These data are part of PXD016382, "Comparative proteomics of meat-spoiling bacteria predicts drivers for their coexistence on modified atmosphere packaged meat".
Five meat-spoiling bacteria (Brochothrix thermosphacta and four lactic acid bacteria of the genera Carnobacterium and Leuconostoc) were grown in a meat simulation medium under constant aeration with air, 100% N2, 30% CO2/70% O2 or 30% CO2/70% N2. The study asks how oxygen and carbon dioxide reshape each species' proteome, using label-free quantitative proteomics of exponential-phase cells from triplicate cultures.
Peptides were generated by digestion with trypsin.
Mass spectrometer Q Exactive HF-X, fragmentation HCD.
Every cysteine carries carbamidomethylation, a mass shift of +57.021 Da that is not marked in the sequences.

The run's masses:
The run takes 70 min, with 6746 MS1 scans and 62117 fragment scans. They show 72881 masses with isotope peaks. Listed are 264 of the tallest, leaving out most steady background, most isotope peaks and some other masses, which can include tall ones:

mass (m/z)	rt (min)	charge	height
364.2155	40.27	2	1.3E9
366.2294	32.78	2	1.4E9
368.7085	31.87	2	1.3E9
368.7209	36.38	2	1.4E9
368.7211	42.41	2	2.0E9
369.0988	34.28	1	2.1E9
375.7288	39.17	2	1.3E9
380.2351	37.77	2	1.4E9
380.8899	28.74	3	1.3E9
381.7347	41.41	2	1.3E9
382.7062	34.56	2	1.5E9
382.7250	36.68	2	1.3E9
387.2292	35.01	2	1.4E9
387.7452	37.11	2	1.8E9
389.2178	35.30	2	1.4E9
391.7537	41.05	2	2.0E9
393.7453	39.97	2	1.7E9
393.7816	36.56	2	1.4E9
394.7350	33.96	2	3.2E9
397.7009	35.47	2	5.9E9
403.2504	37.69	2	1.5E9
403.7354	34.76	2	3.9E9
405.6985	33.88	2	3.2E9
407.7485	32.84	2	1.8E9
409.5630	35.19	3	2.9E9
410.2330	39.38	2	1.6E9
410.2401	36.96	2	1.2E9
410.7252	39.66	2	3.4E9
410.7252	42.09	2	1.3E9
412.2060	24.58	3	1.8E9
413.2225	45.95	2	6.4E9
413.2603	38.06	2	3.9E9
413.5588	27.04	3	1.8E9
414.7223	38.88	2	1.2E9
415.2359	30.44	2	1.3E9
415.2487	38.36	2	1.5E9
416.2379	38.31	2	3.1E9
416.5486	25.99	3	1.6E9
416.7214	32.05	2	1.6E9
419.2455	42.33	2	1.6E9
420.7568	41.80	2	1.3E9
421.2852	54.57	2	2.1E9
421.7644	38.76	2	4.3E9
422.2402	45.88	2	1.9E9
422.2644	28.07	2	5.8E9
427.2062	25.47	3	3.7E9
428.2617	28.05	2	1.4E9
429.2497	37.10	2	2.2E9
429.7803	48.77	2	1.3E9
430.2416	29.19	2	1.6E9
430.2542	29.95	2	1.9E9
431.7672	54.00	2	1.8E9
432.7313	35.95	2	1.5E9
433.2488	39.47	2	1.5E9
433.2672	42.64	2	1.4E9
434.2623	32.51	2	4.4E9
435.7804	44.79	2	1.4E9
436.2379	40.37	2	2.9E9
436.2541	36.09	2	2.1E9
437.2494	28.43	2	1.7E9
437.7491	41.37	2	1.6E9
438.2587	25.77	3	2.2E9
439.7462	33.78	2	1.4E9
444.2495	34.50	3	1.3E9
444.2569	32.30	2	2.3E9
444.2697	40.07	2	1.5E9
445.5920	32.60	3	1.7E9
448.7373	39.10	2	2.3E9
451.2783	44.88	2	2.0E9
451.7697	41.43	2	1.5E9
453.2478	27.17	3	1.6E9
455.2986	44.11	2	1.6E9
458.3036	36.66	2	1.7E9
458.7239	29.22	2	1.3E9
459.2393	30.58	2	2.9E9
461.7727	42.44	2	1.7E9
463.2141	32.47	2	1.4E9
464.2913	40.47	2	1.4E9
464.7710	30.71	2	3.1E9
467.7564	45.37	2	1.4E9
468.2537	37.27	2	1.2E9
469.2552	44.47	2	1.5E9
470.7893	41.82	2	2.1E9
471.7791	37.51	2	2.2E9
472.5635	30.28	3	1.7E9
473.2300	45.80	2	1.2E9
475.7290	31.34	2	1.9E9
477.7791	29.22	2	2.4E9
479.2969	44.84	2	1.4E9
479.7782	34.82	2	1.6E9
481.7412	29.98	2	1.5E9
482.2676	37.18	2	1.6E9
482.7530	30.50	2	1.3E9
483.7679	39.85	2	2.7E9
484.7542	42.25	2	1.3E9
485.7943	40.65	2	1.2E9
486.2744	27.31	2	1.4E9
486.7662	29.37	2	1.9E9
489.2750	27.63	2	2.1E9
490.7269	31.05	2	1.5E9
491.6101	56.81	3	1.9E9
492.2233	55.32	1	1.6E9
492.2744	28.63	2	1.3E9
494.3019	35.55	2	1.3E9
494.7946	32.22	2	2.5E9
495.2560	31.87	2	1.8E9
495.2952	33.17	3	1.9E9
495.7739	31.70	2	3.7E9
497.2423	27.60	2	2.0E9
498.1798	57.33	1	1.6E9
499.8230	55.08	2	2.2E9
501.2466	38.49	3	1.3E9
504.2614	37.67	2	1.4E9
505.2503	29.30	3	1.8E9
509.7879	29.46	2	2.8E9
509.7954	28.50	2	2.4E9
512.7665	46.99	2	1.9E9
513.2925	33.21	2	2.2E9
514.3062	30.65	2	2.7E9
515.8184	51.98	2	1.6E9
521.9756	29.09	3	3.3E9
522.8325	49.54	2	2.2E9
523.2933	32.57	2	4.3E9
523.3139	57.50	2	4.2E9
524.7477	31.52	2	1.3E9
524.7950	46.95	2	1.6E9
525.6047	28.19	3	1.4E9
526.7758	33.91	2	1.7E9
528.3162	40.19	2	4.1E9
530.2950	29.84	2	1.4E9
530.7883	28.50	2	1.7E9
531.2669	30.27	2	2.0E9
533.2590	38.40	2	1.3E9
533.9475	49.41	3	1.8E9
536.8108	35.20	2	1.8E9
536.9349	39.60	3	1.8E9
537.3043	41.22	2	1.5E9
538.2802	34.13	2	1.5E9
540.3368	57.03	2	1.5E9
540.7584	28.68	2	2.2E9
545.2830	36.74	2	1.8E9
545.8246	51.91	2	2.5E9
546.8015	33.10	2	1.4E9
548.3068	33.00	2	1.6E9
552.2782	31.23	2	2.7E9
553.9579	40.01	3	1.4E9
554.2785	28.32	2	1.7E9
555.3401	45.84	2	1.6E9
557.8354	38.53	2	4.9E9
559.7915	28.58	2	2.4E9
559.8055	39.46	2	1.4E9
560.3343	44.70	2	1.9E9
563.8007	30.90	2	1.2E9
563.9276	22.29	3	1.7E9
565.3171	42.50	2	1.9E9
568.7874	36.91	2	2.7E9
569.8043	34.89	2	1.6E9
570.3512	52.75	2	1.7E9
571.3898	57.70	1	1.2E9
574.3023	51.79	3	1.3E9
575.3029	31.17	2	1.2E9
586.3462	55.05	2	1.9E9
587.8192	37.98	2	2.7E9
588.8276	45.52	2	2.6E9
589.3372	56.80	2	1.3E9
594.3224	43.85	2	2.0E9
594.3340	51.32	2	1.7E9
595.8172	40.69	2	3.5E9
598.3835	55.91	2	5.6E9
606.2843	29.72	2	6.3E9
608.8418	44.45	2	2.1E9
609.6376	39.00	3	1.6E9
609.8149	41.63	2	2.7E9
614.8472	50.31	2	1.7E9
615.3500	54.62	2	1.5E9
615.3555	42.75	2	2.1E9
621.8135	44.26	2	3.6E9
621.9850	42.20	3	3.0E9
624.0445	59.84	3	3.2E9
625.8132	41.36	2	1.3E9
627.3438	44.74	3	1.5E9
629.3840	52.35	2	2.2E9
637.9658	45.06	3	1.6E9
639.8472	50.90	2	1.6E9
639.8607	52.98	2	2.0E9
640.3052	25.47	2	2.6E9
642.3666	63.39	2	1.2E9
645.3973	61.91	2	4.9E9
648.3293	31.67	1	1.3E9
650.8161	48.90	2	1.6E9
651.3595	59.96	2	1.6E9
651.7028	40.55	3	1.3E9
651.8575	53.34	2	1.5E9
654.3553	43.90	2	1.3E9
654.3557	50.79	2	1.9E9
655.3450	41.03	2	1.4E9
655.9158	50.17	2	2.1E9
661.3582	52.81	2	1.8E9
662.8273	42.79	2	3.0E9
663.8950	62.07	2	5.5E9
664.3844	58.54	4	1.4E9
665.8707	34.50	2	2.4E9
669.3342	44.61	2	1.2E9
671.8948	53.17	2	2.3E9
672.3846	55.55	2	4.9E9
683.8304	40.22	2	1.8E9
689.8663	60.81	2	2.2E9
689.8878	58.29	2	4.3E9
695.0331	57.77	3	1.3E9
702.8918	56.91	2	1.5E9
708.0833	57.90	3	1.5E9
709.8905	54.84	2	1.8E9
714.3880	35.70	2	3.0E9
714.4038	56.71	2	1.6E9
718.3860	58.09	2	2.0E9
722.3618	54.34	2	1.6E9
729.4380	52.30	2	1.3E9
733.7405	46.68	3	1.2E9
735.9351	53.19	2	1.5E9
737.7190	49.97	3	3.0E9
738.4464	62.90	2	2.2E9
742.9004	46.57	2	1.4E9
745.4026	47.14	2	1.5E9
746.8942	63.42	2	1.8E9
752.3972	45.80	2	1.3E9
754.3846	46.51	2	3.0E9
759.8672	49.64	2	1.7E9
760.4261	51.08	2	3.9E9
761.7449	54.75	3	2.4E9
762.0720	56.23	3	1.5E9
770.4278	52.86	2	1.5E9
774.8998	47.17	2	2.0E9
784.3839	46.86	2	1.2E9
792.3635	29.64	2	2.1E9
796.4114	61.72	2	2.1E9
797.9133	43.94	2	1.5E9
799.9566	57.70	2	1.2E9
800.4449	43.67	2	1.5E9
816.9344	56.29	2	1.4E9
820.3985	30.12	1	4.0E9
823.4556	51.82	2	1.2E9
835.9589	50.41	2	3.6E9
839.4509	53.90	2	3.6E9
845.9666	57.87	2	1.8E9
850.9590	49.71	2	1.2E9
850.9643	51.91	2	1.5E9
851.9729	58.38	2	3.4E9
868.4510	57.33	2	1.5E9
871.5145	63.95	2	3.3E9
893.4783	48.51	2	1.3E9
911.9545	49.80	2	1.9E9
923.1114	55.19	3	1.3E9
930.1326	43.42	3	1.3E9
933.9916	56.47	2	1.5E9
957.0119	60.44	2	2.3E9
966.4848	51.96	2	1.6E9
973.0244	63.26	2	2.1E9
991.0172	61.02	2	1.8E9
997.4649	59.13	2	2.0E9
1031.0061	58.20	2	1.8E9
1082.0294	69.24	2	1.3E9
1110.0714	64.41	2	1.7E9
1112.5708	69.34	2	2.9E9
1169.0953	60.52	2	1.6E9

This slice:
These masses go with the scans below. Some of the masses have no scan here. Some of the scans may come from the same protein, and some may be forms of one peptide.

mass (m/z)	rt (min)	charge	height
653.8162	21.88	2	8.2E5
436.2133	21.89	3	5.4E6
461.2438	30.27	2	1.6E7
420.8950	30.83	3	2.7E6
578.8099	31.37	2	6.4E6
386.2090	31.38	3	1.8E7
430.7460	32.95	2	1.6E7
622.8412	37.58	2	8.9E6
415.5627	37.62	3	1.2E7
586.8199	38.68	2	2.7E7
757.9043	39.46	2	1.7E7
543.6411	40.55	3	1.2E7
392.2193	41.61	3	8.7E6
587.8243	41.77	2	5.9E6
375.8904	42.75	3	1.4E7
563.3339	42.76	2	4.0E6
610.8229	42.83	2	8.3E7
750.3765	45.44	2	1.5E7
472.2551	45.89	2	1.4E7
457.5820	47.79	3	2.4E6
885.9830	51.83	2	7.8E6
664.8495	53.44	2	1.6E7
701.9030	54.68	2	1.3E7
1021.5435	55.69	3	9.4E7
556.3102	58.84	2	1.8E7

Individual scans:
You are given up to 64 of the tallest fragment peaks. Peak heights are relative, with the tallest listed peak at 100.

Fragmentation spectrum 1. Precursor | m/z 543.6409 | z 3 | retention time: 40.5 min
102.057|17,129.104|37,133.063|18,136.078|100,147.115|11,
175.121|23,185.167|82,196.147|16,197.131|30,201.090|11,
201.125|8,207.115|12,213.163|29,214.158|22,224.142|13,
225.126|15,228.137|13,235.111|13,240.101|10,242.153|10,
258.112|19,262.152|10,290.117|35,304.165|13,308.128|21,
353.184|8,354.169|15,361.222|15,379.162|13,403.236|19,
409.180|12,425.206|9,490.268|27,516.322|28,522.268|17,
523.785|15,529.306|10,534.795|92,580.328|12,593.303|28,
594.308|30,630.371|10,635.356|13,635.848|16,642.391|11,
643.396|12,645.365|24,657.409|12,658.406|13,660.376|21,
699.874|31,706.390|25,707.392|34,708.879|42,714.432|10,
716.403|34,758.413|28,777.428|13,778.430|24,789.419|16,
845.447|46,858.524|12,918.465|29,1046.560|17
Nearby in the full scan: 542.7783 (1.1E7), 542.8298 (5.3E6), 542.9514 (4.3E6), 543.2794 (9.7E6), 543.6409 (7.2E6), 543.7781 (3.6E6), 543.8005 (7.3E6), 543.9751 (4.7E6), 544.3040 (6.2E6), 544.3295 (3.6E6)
Sequences that fit:
1. IVEQLKEEGIEVSR (prob. 99%)
What each peak is:
a2: 185.167
y12(2+): 708.879
y12-H2O(2+): 699.874
y8: 918.465
b2: 213.163
y13(2+): 758.413
y4: 490.268
y1: 175.121
y6: 660.376
imm. E: 102.057
y9: 1046.560
y7: 789.419
y11-NH3(2+): 635.848
y3: 361.222
y9(2+): 523.785
y11-H2O(2+): 635.356
y10(2+): 580.328
y2: 262.152
Likely interfering peptide: GSYALALM[Oxidation]DK/2 at m/z 542.78, with y1 147.115, b3 308.128, y3 409.180, y4 522.268, y5 593.303, y6 706.390, y7 777.428

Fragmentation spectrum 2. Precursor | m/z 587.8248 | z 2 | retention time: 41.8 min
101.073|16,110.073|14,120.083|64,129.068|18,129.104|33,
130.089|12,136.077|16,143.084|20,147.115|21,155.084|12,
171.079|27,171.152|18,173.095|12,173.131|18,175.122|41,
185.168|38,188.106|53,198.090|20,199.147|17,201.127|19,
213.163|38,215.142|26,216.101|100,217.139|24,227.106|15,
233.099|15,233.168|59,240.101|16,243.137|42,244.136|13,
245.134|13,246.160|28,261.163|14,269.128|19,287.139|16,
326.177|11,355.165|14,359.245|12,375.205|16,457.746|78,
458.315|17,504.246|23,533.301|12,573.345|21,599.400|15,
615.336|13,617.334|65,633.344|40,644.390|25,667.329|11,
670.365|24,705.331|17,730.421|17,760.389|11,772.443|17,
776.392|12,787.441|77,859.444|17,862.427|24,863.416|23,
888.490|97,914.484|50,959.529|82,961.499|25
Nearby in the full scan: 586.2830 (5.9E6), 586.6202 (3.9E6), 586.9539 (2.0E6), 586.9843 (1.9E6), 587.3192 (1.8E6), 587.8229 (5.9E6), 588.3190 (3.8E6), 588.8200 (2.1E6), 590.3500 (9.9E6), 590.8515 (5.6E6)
Sequences that fit:
1. FLPFHEGVTK (prob. 90%)
What each peak is:
y8(2+): 457.746
imm. F: 120.083
a2: 233.168
y8: 914.484
y1-H2O: 129.104
y6: 670.365
y1: 147.115
imm. H: 110.073
b2: 261.163
y1-NH3: 130.089
y5: 533.301
Likely interfering peptide: FRDLTPEQQADVIAR/3 at m/z 586.98, with y1 175.122, y2 246.160, y3 359.245, y4 458.315, y5 573.345, b5 633.344, y7 772.443, b7 859.444

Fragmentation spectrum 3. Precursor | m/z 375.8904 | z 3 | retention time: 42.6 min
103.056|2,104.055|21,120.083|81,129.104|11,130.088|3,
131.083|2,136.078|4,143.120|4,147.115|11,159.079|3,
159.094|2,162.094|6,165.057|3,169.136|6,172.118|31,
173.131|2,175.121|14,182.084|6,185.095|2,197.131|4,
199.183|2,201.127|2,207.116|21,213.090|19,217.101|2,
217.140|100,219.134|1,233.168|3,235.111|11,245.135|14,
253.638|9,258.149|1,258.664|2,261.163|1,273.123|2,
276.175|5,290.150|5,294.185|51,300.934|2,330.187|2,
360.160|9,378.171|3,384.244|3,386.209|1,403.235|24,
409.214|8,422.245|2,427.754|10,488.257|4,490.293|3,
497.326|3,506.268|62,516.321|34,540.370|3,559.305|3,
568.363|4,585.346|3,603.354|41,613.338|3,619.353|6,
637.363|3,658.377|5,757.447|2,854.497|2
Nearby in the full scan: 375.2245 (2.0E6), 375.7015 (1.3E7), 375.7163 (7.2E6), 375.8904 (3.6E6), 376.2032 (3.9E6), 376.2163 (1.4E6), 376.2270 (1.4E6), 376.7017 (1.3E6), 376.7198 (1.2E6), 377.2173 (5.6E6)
Sequences that fit:
1. TGLPVVHFQK (prob. 99%)
What each peak is:
imm. F: 120.083
y1-H2O: 129.104
y1: 147.115
y7(2+): 427.754
y5: 658.377
y1-NH3: 130.088
b2: 159.079
y4: 559.305
y6: 757.447
y3: 422.245
a2: 131.083
y7: 854.497
y2-NH3: 258.149

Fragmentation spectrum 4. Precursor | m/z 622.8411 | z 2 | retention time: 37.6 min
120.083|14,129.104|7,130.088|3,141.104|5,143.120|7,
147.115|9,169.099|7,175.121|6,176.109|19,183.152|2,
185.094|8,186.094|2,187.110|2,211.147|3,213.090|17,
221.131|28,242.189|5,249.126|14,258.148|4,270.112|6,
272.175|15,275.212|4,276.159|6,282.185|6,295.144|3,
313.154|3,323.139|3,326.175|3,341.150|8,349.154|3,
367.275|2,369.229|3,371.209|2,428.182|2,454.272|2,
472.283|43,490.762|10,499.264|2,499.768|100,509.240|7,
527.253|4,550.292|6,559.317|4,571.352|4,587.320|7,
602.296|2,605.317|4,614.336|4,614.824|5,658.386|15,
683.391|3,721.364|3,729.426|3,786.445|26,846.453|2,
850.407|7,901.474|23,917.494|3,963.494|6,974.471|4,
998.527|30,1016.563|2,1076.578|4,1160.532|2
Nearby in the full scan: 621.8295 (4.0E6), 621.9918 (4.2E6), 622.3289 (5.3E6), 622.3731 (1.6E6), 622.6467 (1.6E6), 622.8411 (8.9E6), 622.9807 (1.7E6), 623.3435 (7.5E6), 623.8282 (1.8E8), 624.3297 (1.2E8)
Sequences that fit:
1. APLIEMEADKK (prob. 90%)
What each peak is:
y1: 147.115
b2: 169.099
y1-H2O: 129.104
y10(2+): 587.320
y7: 850.407
y8: 963.494
b3: 282.185
a2: 141.104
y2: 275.212
y9: 1076.578
y1-NH3: 130.088
y6: 721.364
Likely interfering peptide: QTVAYSNLPPR/2 at m/z 623.34, with y1 175.121, y2 272.175, y3 369.229, y6 683.391, y7 846.453, y8 917.494, y9 1016.563

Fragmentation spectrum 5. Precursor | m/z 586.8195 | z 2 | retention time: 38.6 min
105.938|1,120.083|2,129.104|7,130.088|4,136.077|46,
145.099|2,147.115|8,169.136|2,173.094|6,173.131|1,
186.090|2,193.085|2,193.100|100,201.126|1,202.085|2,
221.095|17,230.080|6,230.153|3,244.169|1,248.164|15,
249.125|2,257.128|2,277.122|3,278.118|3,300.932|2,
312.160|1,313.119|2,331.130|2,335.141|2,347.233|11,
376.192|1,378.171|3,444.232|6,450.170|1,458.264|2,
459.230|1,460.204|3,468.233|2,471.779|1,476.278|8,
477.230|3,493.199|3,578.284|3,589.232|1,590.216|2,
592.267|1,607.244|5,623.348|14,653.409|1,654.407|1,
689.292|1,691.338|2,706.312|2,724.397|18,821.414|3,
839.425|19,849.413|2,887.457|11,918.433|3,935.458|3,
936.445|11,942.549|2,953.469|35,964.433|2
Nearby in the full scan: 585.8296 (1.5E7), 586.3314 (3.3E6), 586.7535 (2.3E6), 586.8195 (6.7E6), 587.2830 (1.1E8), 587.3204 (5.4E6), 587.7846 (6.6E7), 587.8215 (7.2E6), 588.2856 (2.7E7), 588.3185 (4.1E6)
Sequences that fit:
1. TAIPVDVNTDK (prob. 85%)
What each peak is:
y8: 887.457
y1: 147.115
y1-H2O: 129.104
y8(2+): 444.232
b2: 173.094
y1-NH3: 130.088
y6: 691.338
a2: 145.099
y4-H2O: 459.230

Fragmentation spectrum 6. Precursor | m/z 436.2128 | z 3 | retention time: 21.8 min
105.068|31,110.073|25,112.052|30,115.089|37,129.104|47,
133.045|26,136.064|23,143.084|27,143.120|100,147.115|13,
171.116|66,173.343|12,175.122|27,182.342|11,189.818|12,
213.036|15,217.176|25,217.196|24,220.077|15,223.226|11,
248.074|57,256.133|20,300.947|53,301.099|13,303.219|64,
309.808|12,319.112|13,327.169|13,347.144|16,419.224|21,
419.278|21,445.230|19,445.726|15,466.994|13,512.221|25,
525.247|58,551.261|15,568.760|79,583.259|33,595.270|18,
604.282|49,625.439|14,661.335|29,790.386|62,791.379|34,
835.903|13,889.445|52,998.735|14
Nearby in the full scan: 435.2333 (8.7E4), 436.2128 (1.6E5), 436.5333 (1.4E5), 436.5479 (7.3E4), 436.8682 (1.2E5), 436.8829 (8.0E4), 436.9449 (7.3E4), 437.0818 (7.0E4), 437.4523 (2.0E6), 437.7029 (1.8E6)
Sequences that fit:
1. VASCVENEDKR (prob. 99%)
What each peak is:
a2: 143.120
y9(2+): 568.760
b2: 171.116
y2: 303.219
y6: 790.386
y8(2+): 525.247
y7: 889.445
y10(2+): 604.282
y5: 661.335
y1: 175.122
imm. C(cam): 133.045
y7(2+): 445.230
y10-H2O(2+): 595.270
internal SCV: 347.144
internal ASC-H2O: 301.099
internal ASC: 319.112

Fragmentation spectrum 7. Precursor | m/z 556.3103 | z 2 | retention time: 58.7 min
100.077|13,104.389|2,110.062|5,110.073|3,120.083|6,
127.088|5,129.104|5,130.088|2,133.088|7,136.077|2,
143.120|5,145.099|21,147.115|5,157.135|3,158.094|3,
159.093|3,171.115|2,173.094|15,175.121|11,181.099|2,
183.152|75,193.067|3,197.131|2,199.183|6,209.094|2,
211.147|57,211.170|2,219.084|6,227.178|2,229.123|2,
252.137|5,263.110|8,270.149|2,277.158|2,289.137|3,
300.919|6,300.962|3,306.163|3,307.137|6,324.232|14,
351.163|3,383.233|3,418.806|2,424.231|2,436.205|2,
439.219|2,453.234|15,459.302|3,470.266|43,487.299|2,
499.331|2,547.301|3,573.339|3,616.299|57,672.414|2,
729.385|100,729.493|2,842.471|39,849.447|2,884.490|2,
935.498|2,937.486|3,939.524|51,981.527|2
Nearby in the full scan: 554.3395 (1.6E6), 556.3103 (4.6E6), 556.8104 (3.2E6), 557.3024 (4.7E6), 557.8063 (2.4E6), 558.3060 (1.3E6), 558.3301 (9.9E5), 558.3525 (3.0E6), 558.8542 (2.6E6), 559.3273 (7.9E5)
Sequences that fit:
1. ATPLLYFMR (prob. 99%)
What each peak is:
y5: 729.385
internal PL-CO: 183.152
internal PL: 211.147
y4: 616.299
y7: 939.524
y7(2+): 470.266
y6: 842.471
a2: 145.099
b2: 173.094
y3: 453.234
internal PLL: 324.232
y1: 175.121
internal LL-CO: 199.183
imm. F: 120.083
b3-H2O: 252.137
parent-H2O(2+): 547.301
y2: 306.163
y1-NH3: 158.094
y2-NH3: 289.137
b4: 383.233
b3: 270.149
internal PLLY: 487.299
internal LL: 227.178
internal LY: 277.158
internal LYF: 424.231
y3-NH3: 436.205
imm. Y: 136.077

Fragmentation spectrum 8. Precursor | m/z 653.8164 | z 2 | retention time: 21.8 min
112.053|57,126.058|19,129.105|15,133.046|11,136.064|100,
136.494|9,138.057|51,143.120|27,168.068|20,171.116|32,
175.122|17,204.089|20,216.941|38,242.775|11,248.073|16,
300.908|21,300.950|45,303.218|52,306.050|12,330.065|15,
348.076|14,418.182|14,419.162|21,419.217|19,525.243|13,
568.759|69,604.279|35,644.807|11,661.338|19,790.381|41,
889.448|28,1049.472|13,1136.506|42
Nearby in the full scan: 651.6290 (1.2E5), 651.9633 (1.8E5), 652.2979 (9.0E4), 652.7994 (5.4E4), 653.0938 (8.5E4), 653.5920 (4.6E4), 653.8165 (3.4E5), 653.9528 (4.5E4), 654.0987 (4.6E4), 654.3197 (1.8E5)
Same neutral mass as scan 6, at another charge and at about the same time. Shared peaks include scan 6's y1, y2, y5, y6, y7, y8(2+), y9(2+) and y10(2+).
Sequences that fit:
1. VASCVENEDKR (prob. 99%)
What each peak is:
y9(2+): 568.759
y2: 303.218
y9: 1136.506
y6: 790.381
y10(2+): 604.279
b2: 171.116
y7: 889.448
a2: 143.120
y5: 661.338
y1: 175.122
internal SC: 248.073
b4: 418.182
y8: 1049.472
y8(2+): 525.243
parent-H2O(2+): 644.807
imm. C(cam): 133.046

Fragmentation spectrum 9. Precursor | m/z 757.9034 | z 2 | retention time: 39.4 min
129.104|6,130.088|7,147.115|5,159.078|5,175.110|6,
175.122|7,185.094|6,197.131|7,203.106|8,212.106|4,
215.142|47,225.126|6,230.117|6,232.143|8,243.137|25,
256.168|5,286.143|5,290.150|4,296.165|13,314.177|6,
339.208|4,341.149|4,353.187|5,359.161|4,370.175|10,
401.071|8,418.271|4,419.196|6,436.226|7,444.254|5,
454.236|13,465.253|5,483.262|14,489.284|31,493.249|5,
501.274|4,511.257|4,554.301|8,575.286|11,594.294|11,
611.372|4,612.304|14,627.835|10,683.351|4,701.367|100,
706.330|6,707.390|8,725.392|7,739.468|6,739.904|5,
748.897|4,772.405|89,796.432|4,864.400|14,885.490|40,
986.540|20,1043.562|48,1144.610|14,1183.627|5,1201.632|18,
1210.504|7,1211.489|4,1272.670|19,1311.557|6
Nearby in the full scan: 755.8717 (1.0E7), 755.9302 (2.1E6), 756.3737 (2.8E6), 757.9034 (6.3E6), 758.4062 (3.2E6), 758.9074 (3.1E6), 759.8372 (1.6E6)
Sequences that fit:
1. EIAGTGTIAPDGTVGR (prob. 99%)
What each peak is:
y7: 701.367
y8: 772.405
y11: 1043.562
a2: 215.142
y9: 885.490
y5: 489.284
b2: 243.137
y10: 986.540
y14: 1272.670
y13: 1201.632
b7-H2O: 612.304
y12: 1144.610
b3-H2O: 296.165
b5-H2O: 454.236
y14-H2O(2+): 627.835
y2: 232.143
b8-H2O: 725.392
y1: 175.122
b2-H2O: 225.126
internal AGT: 230.117
b3: 314.177
y13-H2O: 1183.627
b4-H2O: 353.187
internal GT: 159.078
b6-H2O: 511.257
b9-H2O: 796.432
internal AGT-H2O: 212.106
internal APDG: 341.149
y7-H2O: 683.351
parent-H2O(2+): 748.897

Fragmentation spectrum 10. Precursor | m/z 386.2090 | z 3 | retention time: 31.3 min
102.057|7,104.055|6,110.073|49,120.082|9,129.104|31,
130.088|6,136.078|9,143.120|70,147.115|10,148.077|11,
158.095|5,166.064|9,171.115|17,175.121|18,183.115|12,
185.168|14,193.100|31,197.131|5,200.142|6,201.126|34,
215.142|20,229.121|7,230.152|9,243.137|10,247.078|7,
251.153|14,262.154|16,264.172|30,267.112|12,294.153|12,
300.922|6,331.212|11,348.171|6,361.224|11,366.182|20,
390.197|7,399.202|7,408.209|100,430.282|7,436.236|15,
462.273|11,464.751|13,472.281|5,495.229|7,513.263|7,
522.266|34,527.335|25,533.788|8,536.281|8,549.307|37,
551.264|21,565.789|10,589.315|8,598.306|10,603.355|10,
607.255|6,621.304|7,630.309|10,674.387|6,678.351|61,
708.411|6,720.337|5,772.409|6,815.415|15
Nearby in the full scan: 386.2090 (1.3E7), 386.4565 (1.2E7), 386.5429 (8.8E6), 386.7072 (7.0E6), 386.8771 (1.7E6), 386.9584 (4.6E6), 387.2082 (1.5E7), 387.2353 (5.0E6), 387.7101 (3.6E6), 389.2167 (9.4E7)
Sequences that fit:
1. LDIHESTVSR (prob. 99%)
What each peak is:
y7(2+): 408.209
y6: 678.351
imm. H: 110.073
y5: 549.307
y9(2+): 522.266
a2: 201.126
internal DIH: 366.182
y1: 175.121
y2: 262.154
y7: 815.415
internal IH: 251.153
y8(2+): 464.751
internal HE: 267.112
y4: 462.273
y3: 361.224
y7-H2O(2+): 399.202
internal DIHE: 495.229
imm. E: 102.057
y9-H2O(2+): 513.263
b2: 229.121
y1-NH3: 158.095

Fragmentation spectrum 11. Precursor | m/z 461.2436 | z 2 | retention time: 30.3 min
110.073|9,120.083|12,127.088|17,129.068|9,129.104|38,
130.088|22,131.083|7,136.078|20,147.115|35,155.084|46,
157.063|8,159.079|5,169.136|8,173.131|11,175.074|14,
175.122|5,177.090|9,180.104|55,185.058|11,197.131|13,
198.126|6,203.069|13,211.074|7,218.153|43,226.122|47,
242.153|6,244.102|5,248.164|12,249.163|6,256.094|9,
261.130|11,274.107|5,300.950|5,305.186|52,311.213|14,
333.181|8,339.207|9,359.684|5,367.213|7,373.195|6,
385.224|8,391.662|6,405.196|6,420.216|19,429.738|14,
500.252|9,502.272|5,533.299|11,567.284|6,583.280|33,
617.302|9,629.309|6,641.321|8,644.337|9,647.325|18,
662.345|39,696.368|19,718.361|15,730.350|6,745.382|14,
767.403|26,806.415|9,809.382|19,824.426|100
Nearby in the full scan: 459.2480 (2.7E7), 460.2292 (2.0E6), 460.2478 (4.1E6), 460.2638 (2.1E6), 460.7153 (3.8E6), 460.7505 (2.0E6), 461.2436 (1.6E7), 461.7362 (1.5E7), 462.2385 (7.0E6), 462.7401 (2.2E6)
Sequences that fit:
1. PGALYDGTK (prob. 99%)
What each peak is:
y8: 824.426
y3: 305.186
b3: 226.122
b2: 155.084
y1-H2O: 129.104
y1: 147.115
y5: 583.280
y7: 767.403
y1-NH3: 130.088
imm. Y: 136.078
y6: 696.368
y4: 420.216
a2: 127.088
a4: 311.213
y2: 248.164
internal DGT-H2O: 256.094
internal GA: 129.068
b4: 339.207
y8-H2O: 806.415
b6: 617.302
internal GT-CO: 131.083
internal GAL: 242.153
a3: 198.126
internal GT: 159.079
internal DGT: 274.107
b5: 502.272

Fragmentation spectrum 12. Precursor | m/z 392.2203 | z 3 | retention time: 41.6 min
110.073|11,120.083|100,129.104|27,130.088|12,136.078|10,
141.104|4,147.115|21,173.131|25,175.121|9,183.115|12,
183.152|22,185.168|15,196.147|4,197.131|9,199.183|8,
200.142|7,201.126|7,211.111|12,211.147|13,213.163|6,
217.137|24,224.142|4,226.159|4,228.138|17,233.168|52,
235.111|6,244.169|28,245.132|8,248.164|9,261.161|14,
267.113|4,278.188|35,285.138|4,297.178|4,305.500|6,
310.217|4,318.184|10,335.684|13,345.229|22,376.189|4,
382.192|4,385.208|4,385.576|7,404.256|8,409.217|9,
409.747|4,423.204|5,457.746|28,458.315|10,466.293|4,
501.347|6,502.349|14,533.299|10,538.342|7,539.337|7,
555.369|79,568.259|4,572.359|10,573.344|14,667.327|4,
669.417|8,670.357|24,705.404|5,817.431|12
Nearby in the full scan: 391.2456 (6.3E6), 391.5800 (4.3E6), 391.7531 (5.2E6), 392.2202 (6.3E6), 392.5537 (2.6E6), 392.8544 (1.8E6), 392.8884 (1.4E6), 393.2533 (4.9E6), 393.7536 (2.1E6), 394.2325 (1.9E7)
Same neutral mass as scan 2, at another charge and at about the same time. Shared peaks include scan 2's b2, y1, y5, y6 and y8(2+).
Sequences that fit:
1. FLPFHEGVTK (prob. 99%)
What each peak is:
imm. F: 120.083
a2: 233.168
y8(2+): 457.746
y1-H2O: 129.104
y6: 670.357
y1: 147.115
b2: 261.161
y6(2+): 335.684
y1-NH3: 130.088
y7: 817.431
imm. H: 110.073
y5: 533.299
y7(2+): 409.217
y2: 248.164
y4: 404.256
y8(3+): 305.500
internal HEGV: 423.204
internal PFH: 382.192
internal PFHEGV: 667.327
internal PFHEG: 568.259
Likely interfering peptide: INPIGLR/2 at m/z 391.75, with y1 175.121, b2 228.138, y3 345.229, y4 458.315, y5 555.369, y6 669.417

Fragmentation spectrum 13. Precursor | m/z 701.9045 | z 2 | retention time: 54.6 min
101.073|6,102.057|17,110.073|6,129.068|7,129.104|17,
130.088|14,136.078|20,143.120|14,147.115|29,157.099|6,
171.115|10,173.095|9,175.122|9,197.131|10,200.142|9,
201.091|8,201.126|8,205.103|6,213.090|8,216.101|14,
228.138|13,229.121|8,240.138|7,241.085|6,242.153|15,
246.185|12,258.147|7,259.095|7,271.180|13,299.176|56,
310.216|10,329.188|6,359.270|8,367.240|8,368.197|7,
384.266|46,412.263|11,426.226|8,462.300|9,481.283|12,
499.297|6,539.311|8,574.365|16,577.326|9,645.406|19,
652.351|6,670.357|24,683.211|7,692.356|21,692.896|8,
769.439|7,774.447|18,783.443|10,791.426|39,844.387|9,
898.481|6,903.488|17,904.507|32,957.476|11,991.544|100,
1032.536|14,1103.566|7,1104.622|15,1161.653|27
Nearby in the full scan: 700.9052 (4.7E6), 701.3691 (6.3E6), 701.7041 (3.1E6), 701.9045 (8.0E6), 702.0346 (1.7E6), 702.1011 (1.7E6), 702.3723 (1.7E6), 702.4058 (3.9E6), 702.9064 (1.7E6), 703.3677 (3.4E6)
Sequences that fit:
1. AGLGISLVDDTTIK (prob. 99%)
What each peak is:
y9: 991.544
b4: 299.176
a5: 384.266
y7: 791.426
y8: 904.507
y1: 147.115
y11: 1161.653
y6: 692.356
y1-H2O: 129.104
y10: 1104.622
b3: 242.153
internal GL-CO: 143.120
y1-NH3: 130.088
internal GLG: 228.138
a4: 271.180
b6-H2O: 481.283
b5: 412.263
internal GL: 171.115
y5: 577.326
y4: 462.300
internal IS: 201.126
parent-H2O(2+): 692.896
internal GIS: 258.147
internal GIS-H2O: 240.138
b2: 129.068
b6: 499.297
a2: 101.073

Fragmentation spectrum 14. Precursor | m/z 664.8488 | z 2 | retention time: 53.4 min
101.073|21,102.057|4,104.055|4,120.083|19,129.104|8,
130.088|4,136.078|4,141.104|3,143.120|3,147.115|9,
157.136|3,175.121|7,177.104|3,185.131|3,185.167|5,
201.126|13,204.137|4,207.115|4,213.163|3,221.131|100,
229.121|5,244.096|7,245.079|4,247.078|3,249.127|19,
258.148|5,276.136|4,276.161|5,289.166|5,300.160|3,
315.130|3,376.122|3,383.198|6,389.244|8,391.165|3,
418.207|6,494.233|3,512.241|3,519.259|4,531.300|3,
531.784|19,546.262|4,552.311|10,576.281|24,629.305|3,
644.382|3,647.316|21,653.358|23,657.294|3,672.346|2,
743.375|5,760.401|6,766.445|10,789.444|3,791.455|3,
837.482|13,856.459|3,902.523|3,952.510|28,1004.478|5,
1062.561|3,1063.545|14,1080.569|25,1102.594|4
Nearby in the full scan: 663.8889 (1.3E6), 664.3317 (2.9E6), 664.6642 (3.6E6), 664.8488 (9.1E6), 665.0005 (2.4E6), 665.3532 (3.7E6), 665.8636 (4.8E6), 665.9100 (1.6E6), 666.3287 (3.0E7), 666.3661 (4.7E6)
Sequences that fit:
1. TFQDAITYLEK (prob. 99%)
What each peak is:
a2: 221.131
y8: 952.510
y9: 1080.569
y5: 653.358
imm. Q: 101.073
b2: 249.127
y9-H2O(2+): 531.784
imm. F: 120.083
y9-NH3: 1063.545
y7: 837.482
y6: 766.445
y4: 552.311
y1: 147.115
y1-H2O: 129.104
y3: 389.244
internal QD: 244.096
y2: 276.161
y2-H2O: 258.148
imm. Y: 136.078
y1-NH3: 130.088
imm. E: 102.057
internal FQ: 276.136
y9-H2O: 1062.561
internal DAI: 300.160
internal AI-CO: 157.136
internal AI: 185.131
internal FQD: 391.165

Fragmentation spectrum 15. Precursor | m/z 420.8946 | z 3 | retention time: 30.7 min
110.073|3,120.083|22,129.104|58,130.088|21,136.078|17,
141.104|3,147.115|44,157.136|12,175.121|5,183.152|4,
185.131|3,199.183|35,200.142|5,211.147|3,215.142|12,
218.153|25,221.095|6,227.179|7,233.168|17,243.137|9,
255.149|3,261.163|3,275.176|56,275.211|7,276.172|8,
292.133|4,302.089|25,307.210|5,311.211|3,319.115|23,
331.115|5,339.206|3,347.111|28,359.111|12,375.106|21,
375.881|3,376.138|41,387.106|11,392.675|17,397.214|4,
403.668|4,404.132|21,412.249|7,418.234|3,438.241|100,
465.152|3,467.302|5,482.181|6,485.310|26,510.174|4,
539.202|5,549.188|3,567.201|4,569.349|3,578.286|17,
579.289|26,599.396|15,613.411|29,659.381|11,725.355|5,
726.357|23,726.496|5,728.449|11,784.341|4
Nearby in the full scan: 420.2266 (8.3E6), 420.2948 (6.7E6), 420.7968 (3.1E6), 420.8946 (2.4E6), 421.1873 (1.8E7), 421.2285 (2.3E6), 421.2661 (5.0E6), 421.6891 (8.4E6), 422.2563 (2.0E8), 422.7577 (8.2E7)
Sequences that fit:
1. APLIEM[Oxidation]EADKK (prob. 60%)
What each peak is:
y1: 147.115
y1-NH3: 130.088
y2: 275.211
a2: 141.104

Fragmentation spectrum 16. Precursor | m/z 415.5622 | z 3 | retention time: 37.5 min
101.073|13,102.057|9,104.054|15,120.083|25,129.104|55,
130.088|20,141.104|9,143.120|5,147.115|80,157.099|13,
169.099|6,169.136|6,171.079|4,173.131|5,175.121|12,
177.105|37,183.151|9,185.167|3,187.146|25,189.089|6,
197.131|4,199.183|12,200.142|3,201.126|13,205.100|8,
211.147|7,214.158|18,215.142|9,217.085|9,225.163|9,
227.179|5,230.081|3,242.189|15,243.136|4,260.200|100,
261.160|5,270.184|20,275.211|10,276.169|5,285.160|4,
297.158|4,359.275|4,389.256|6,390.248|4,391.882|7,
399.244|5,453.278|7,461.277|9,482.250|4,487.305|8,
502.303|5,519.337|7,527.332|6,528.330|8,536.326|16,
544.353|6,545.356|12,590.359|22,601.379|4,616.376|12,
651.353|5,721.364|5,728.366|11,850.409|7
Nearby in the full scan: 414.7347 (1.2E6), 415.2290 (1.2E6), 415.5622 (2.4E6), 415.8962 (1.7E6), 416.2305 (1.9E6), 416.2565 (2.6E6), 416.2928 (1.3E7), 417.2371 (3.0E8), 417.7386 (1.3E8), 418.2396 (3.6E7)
The same neutral mass as scan 4, in a different charge state and at about the same time. Shared peaks include scan 4's b2, y1, y2, y6 and y7.
Sequences that fit:
1. APLIEMEADKK (prob. 99%)
What each peak is:
y1: 147.115
y1-H2O: 129.104
y1-NH3: 130.088
imm. M: 104.054
y2: 275.211
y4: 461.277
imm. E: 102.057
a2: 141.104
y10(3+): 391.882
y7: 850.409
internal PLIE: 453.278
b2: 169.099
y6: 721.364
y8(2+): 482.250

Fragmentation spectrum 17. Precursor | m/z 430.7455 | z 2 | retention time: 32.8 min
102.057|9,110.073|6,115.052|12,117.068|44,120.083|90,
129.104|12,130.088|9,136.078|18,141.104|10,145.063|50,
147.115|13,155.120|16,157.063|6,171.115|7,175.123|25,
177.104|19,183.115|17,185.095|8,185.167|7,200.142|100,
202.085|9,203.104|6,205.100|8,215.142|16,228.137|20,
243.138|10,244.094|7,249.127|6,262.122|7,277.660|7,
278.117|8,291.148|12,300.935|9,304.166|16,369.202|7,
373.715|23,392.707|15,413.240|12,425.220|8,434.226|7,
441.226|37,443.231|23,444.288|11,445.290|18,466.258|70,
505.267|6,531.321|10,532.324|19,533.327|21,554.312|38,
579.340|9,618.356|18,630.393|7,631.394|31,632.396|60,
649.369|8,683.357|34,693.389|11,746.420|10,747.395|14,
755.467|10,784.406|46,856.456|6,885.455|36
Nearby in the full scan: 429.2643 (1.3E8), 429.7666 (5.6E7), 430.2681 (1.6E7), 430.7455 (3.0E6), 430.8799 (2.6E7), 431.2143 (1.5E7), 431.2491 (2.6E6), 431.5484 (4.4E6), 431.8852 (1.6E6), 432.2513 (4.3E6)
Sequences that fit:
1. IELSEAAK (prob. 75%)
What each peak is:
y2-H2O: 200.142
y6: 618.356
a2: 215.142
y7: 747.395
y1: 147.115
y1-H2O: 129.104
b2: 243.138
y1-NH3: 130.088
imm. E: 102.057
y5: 505.267
Likely interfering peptide: SGGGFTTEIHER/3 at m/z 430.88, with b2 145.063, y1 175.123, b3 202.085, y2 304.166, y3 441.226, y4 554.312, y5 683.357, y6 784.406, y7 885.455

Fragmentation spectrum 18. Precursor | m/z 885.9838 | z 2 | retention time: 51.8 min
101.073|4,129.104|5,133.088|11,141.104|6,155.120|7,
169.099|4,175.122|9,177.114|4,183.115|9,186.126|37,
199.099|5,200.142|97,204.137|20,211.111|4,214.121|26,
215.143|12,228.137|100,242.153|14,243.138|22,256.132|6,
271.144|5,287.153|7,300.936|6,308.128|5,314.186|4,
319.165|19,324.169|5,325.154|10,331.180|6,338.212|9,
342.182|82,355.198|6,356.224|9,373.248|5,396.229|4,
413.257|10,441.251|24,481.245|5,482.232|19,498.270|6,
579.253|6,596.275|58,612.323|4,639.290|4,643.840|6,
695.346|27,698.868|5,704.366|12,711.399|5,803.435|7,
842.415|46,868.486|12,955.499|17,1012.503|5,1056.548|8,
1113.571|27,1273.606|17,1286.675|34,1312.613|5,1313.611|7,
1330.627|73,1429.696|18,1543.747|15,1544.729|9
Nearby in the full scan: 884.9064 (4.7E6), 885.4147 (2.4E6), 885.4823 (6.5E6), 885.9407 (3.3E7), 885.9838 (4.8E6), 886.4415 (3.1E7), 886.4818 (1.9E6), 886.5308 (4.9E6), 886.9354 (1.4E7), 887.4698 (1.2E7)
Sequences that fit:
1. ELLQPGDTIVSLNDQK picked at isotope +1 (prob. 65%)
What each peak is:
y12: 1286.675
b2: 243.138
y6: 704.366
a2: 215.143
b3: 356.224
b3-H2O: 338.212
y7: 803.435
y12(2+): 643.840
y1-H2O: 129.104
y13-H2O(2+): 698.868
imm. Q: 101.073

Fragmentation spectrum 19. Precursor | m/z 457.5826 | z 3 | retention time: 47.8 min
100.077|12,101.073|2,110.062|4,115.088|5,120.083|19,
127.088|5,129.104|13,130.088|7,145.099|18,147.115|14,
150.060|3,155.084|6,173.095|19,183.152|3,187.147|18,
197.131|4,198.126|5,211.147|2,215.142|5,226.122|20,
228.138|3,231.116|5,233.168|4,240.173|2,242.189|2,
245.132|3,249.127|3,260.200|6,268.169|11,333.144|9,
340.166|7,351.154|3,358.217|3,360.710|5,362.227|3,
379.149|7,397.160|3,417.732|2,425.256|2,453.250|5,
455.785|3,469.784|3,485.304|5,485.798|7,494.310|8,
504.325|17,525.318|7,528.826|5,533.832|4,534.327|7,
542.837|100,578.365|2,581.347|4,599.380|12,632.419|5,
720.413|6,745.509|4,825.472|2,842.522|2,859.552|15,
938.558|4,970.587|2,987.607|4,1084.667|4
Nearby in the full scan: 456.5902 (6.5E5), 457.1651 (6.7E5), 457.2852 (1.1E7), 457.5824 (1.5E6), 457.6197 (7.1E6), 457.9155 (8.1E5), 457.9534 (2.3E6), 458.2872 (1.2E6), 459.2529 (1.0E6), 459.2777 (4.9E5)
Sequences that fit:
1. EFFLNPEHPIK (prob. 60%)
2. EFFINPEHPIK (prob. 30%)
What each peak is (best match):
imm. F: 120.083
y1: 147.115
y1-H2O: 129.104
y4: 494.310
y1-NH3: 130.088
y2: 260.200
y6: 720.413
y6(2+): 360.710
a2: 249.127
y7(2+): 417.732
y2-H2O: 242.189

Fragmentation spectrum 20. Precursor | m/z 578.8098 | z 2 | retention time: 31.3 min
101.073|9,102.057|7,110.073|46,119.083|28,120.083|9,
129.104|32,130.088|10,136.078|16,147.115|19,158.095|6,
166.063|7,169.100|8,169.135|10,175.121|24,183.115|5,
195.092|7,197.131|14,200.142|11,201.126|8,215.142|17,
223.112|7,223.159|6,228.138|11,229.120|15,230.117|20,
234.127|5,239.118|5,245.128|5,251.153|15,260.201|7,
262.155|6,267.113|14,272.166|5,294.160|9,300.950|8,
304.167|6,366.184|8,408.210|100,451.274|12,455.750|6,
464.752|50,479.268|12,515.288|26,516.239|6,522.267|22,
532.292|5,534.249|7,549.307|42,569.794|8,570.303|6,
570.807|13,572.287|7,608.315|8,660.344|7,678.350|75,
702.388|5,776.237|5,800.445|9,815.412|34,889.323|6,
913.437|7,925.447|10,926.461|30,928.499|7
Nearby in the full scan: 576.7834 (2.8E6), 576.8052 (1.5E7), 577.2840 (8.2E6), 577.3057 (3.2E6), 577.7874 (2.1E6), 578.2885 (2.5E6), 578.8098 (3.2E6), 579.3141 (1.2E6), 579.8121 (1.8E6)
The same neutral mass as scan 10, at another charge and at about the same time. Shared peaks include that scan's y1, y2, y5, y6, y7, y7(2+), y8(2+) and y9(2+).
Sequences that fit:
1. LDIHESTVSR (prob. 99%)
What each peak is:
y7(2+): 408.210
y6: 678.350
y8(2+): 464.752
imm. H: 110.073
y5: 549.307
y7: 815.412
y1: 175.121
y9(2+): 522.267
internal IH: 251.153
b2: 229.120
internal HE: 267.113
b4: 479.268
a4: 451.274
a2: 201.126
b5: 608.315
internal DIH: 366.184
y8: 928.499
imm. E: 102.057
y6-H2O: 660.344
y8-H2O(2+): 455.750
y2: 262.155
internal IH-CO: 223.159
y1-NH3: 158.095
y2-NH3: 245.128
internal HE-CO: 239.118

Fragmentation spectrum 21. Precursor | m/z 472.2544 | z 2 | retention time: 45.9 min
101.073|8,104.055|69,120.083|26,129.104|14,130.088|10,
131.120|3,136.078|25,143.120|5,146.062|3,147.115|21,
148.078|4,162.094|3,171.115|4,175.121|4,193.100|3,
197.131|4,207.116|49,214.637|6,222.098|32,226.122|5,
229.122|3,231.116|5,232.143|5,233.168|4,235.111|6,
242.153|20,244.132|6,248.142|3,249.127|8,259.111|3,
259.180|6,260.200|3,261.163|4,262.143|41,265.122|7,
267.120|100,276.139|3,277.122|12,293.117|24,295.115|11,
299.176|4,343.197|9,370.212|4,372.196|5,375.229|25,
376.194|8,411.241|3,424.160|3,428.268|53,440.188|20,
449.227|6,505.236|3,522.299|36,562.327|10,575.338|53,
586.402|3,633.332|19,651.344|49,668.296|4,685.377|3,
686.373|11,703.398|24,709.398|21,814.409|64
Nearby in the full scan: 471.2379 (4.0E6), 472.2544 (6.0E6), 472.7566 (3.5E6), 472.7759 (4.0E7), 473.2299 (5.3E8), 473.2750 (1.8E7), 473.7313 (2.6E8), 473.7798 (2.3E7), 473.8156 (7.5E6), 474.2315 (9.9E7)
Sequences that fit:
1. SFFTNSLK (prob. 90%)
What each peak is:
a2: 207.116
imm. F: 120.083
y6: 709.398
y1: 147.115
y1-H2O: 129.104
y5: 562.327
y1-NH3: 130.088
b2: 235.111
y2: 260.200
Likely interfering peptide: MYEFLDK/2 at m/z 473.23, with y2 262.143, b2 295.115, y3 375.229, b3 424.160, y4 522.299, y5 651.344, y6 814.409

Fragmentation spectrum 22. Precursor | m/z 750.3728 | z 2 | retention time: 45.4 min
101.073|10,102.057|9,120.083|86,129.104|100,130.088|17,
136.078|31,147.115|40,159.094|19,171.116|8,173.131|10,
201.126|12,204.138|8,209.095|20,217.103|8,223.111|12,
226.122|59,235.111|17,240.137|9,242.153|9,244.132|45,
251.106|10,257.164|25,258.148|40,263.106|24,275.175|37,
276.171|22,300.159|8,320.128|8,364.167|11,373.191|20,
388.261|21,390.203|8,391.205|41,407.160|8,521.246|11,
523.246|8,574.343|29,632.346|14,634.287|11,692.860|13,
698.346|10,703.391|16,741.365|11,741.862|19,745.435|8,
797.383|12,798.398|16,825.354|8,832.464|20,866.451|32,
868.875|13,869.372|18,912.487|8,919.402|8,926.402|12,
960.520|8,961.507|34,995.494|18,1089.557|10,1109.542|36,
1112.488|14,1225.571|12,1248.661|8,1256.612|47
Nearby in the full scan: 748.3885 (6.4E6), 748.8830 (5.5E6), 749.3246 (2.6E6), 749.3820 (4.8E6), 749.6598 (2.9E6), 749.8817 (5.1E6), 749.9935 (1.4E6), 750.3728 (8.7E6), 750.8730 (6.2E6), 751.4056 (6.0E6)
Sequences that fit:
1. DKFNEYEWIQK (prob. 99%)
What each peak is:
y1-H2O: 129.104
imm. F: 120.083
b2-H2O: 226.122
y9: 1256.612
b2: 244.132
b3: 391.205
y2-NH3: 258.148
y1: 147.115
y2: 275.175
y8: 1109.542
y6: 866.451
imm. Y: 136.078
y4: 574.343
y2-H2O: 257.164
y3: 388.261
b3-H2O: 373.191
imm. W: 159.094
parent-NH3(2+): 741.862
y7: 995.494
y1-NH3: 130.088
y5: 703.391
b8: 1112.488
y10(2+): 692.860
b9: 1225.571
b7: 926.402
parent-H2O(2+): 741.365
b5: 634.287
imm. Q: 101.073
imm. E: 102.057
internal IQ: 242.153
internal NEY: 407.160
Likely interfering peptide: YSSSIESIQIDTR/2 at m/z 749.88, with b2 251.106, y2 276.171, y5 632.346, y6 745.435, y7 832.464, y8 961.507, y11 1248.661

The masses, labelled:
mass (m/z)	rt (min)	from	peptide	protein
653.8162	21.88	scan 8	VASCVENEDKR	RNA polymerase factor sigma-54 (A0A7Z8D0V0)
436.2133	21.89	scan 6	VASCVENEDKR	RNA polymerase factor sigma-54 (A0A7Z8D0V0)
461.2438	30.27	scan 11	PGALYDGTK	RNA polymerase factor sigma-54 (A0A7Z8D0V0)
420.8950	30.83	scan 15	APLIEM[Oxidation]EADKK (uncertain)	endopeptidase La (A0A7Z8G405), if the peptide is right
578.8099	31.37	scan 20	LDIHESTVSR	RNA polymerase factor sigma-54 (A0A7Z8D0V0)
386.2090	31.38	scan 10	LDIHESTVSR	RNA polymerase factor sigma-54 (A0A7Z8D0V0)
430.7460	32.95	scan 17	IELSEAAK (uncertain)	RNA polymerase factor sigma-54 (A0A7Z8D0V0), if the peptide is right
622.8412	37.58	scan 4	APLIEMEADKK	endopeptidase La (A0A7Z8G405)
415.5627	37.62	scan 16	APLIEMEADKK	endopeptidase La (A0A7Z8G405)
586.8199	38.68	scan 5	TAIPVDVNTDK	endopeptidase La (A0A7Z8G405)
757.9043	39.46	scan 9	EIAGTGTIAPDGTVGR	endopeptidase La (A0A7Z8G405)
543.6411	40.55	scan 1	IVEQLKEEGIEVSR	RNA polymerase factor sigma-54 (A0A7Z8D0V0)
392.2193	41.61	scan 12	FLPFHEGVTK	endopeptidase La (A0A7Z8G405)
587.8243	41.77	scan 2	FLPFHEGVTK	endopeptidase La (A0A7Z8G405)
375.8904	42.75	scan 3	TGLPVVHFQK	RNA polymerase factor sigma-54 (A0A7Z8D0V0)
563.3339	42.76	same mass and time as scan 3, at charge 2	TGLPVVHFQK	RNA polymerase factor sigma-54 (A0A7Z8D0V0)
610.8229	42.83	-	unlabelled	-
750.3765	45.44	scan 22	DKFNEYEWIQK	RNA polymerase factor sigma-54 (A0A7Z8D0V0)
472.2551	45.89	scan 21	SFFTNSLK	RNA polymerase factor sigma-54 (A0A7Z8D0V0)
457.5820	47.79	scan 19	EFFLNPEHPIK (I or L uncertain)	RNA polymerase factor sigma-54 (A0A7Z8D0V0)
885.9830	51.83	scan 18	ELLQPGDTIVSLNDQK picked at isotope +1 (uncertain)	endopeptidase La (A0A7Z8G405), if the peptide is right
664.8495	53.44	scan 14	TFQDAITYLEK	endopeptidase La (A0A7Z8G405)
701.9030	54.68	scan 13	AGLGISLVDDTTIK	endopeptidase La (A0A7Z8G405)
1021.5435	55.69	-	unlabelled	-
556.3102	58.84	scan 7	ATPLLYFMR	endopeptidase La (A0A7Z8G405)

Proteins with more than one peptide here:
- Scans 1, 3, 6, 8, 10, 11, 19, 20, 21 and 22: 8 peptides of RNA polymerase factor sigma-54 (CKN69_00535, A0A7Z8D0V0). These scans cover residues 227-235, 260-269, 289-299, 321-331, 342-351, 369-376, 400-410 and 418-431 of its 453 residues. Scan 17 may belong here too.
- Scans 2, 4, 5, 7, 9, 12, 13, 14 and 16: 7 peptides of endopeptidase La (CKN69_11155, A0A7Z8G405). These scans cover residues 66-84, 194-229, 257-272 and 334-344 of its 344 residues. Scans 15 and 18 may belong here too.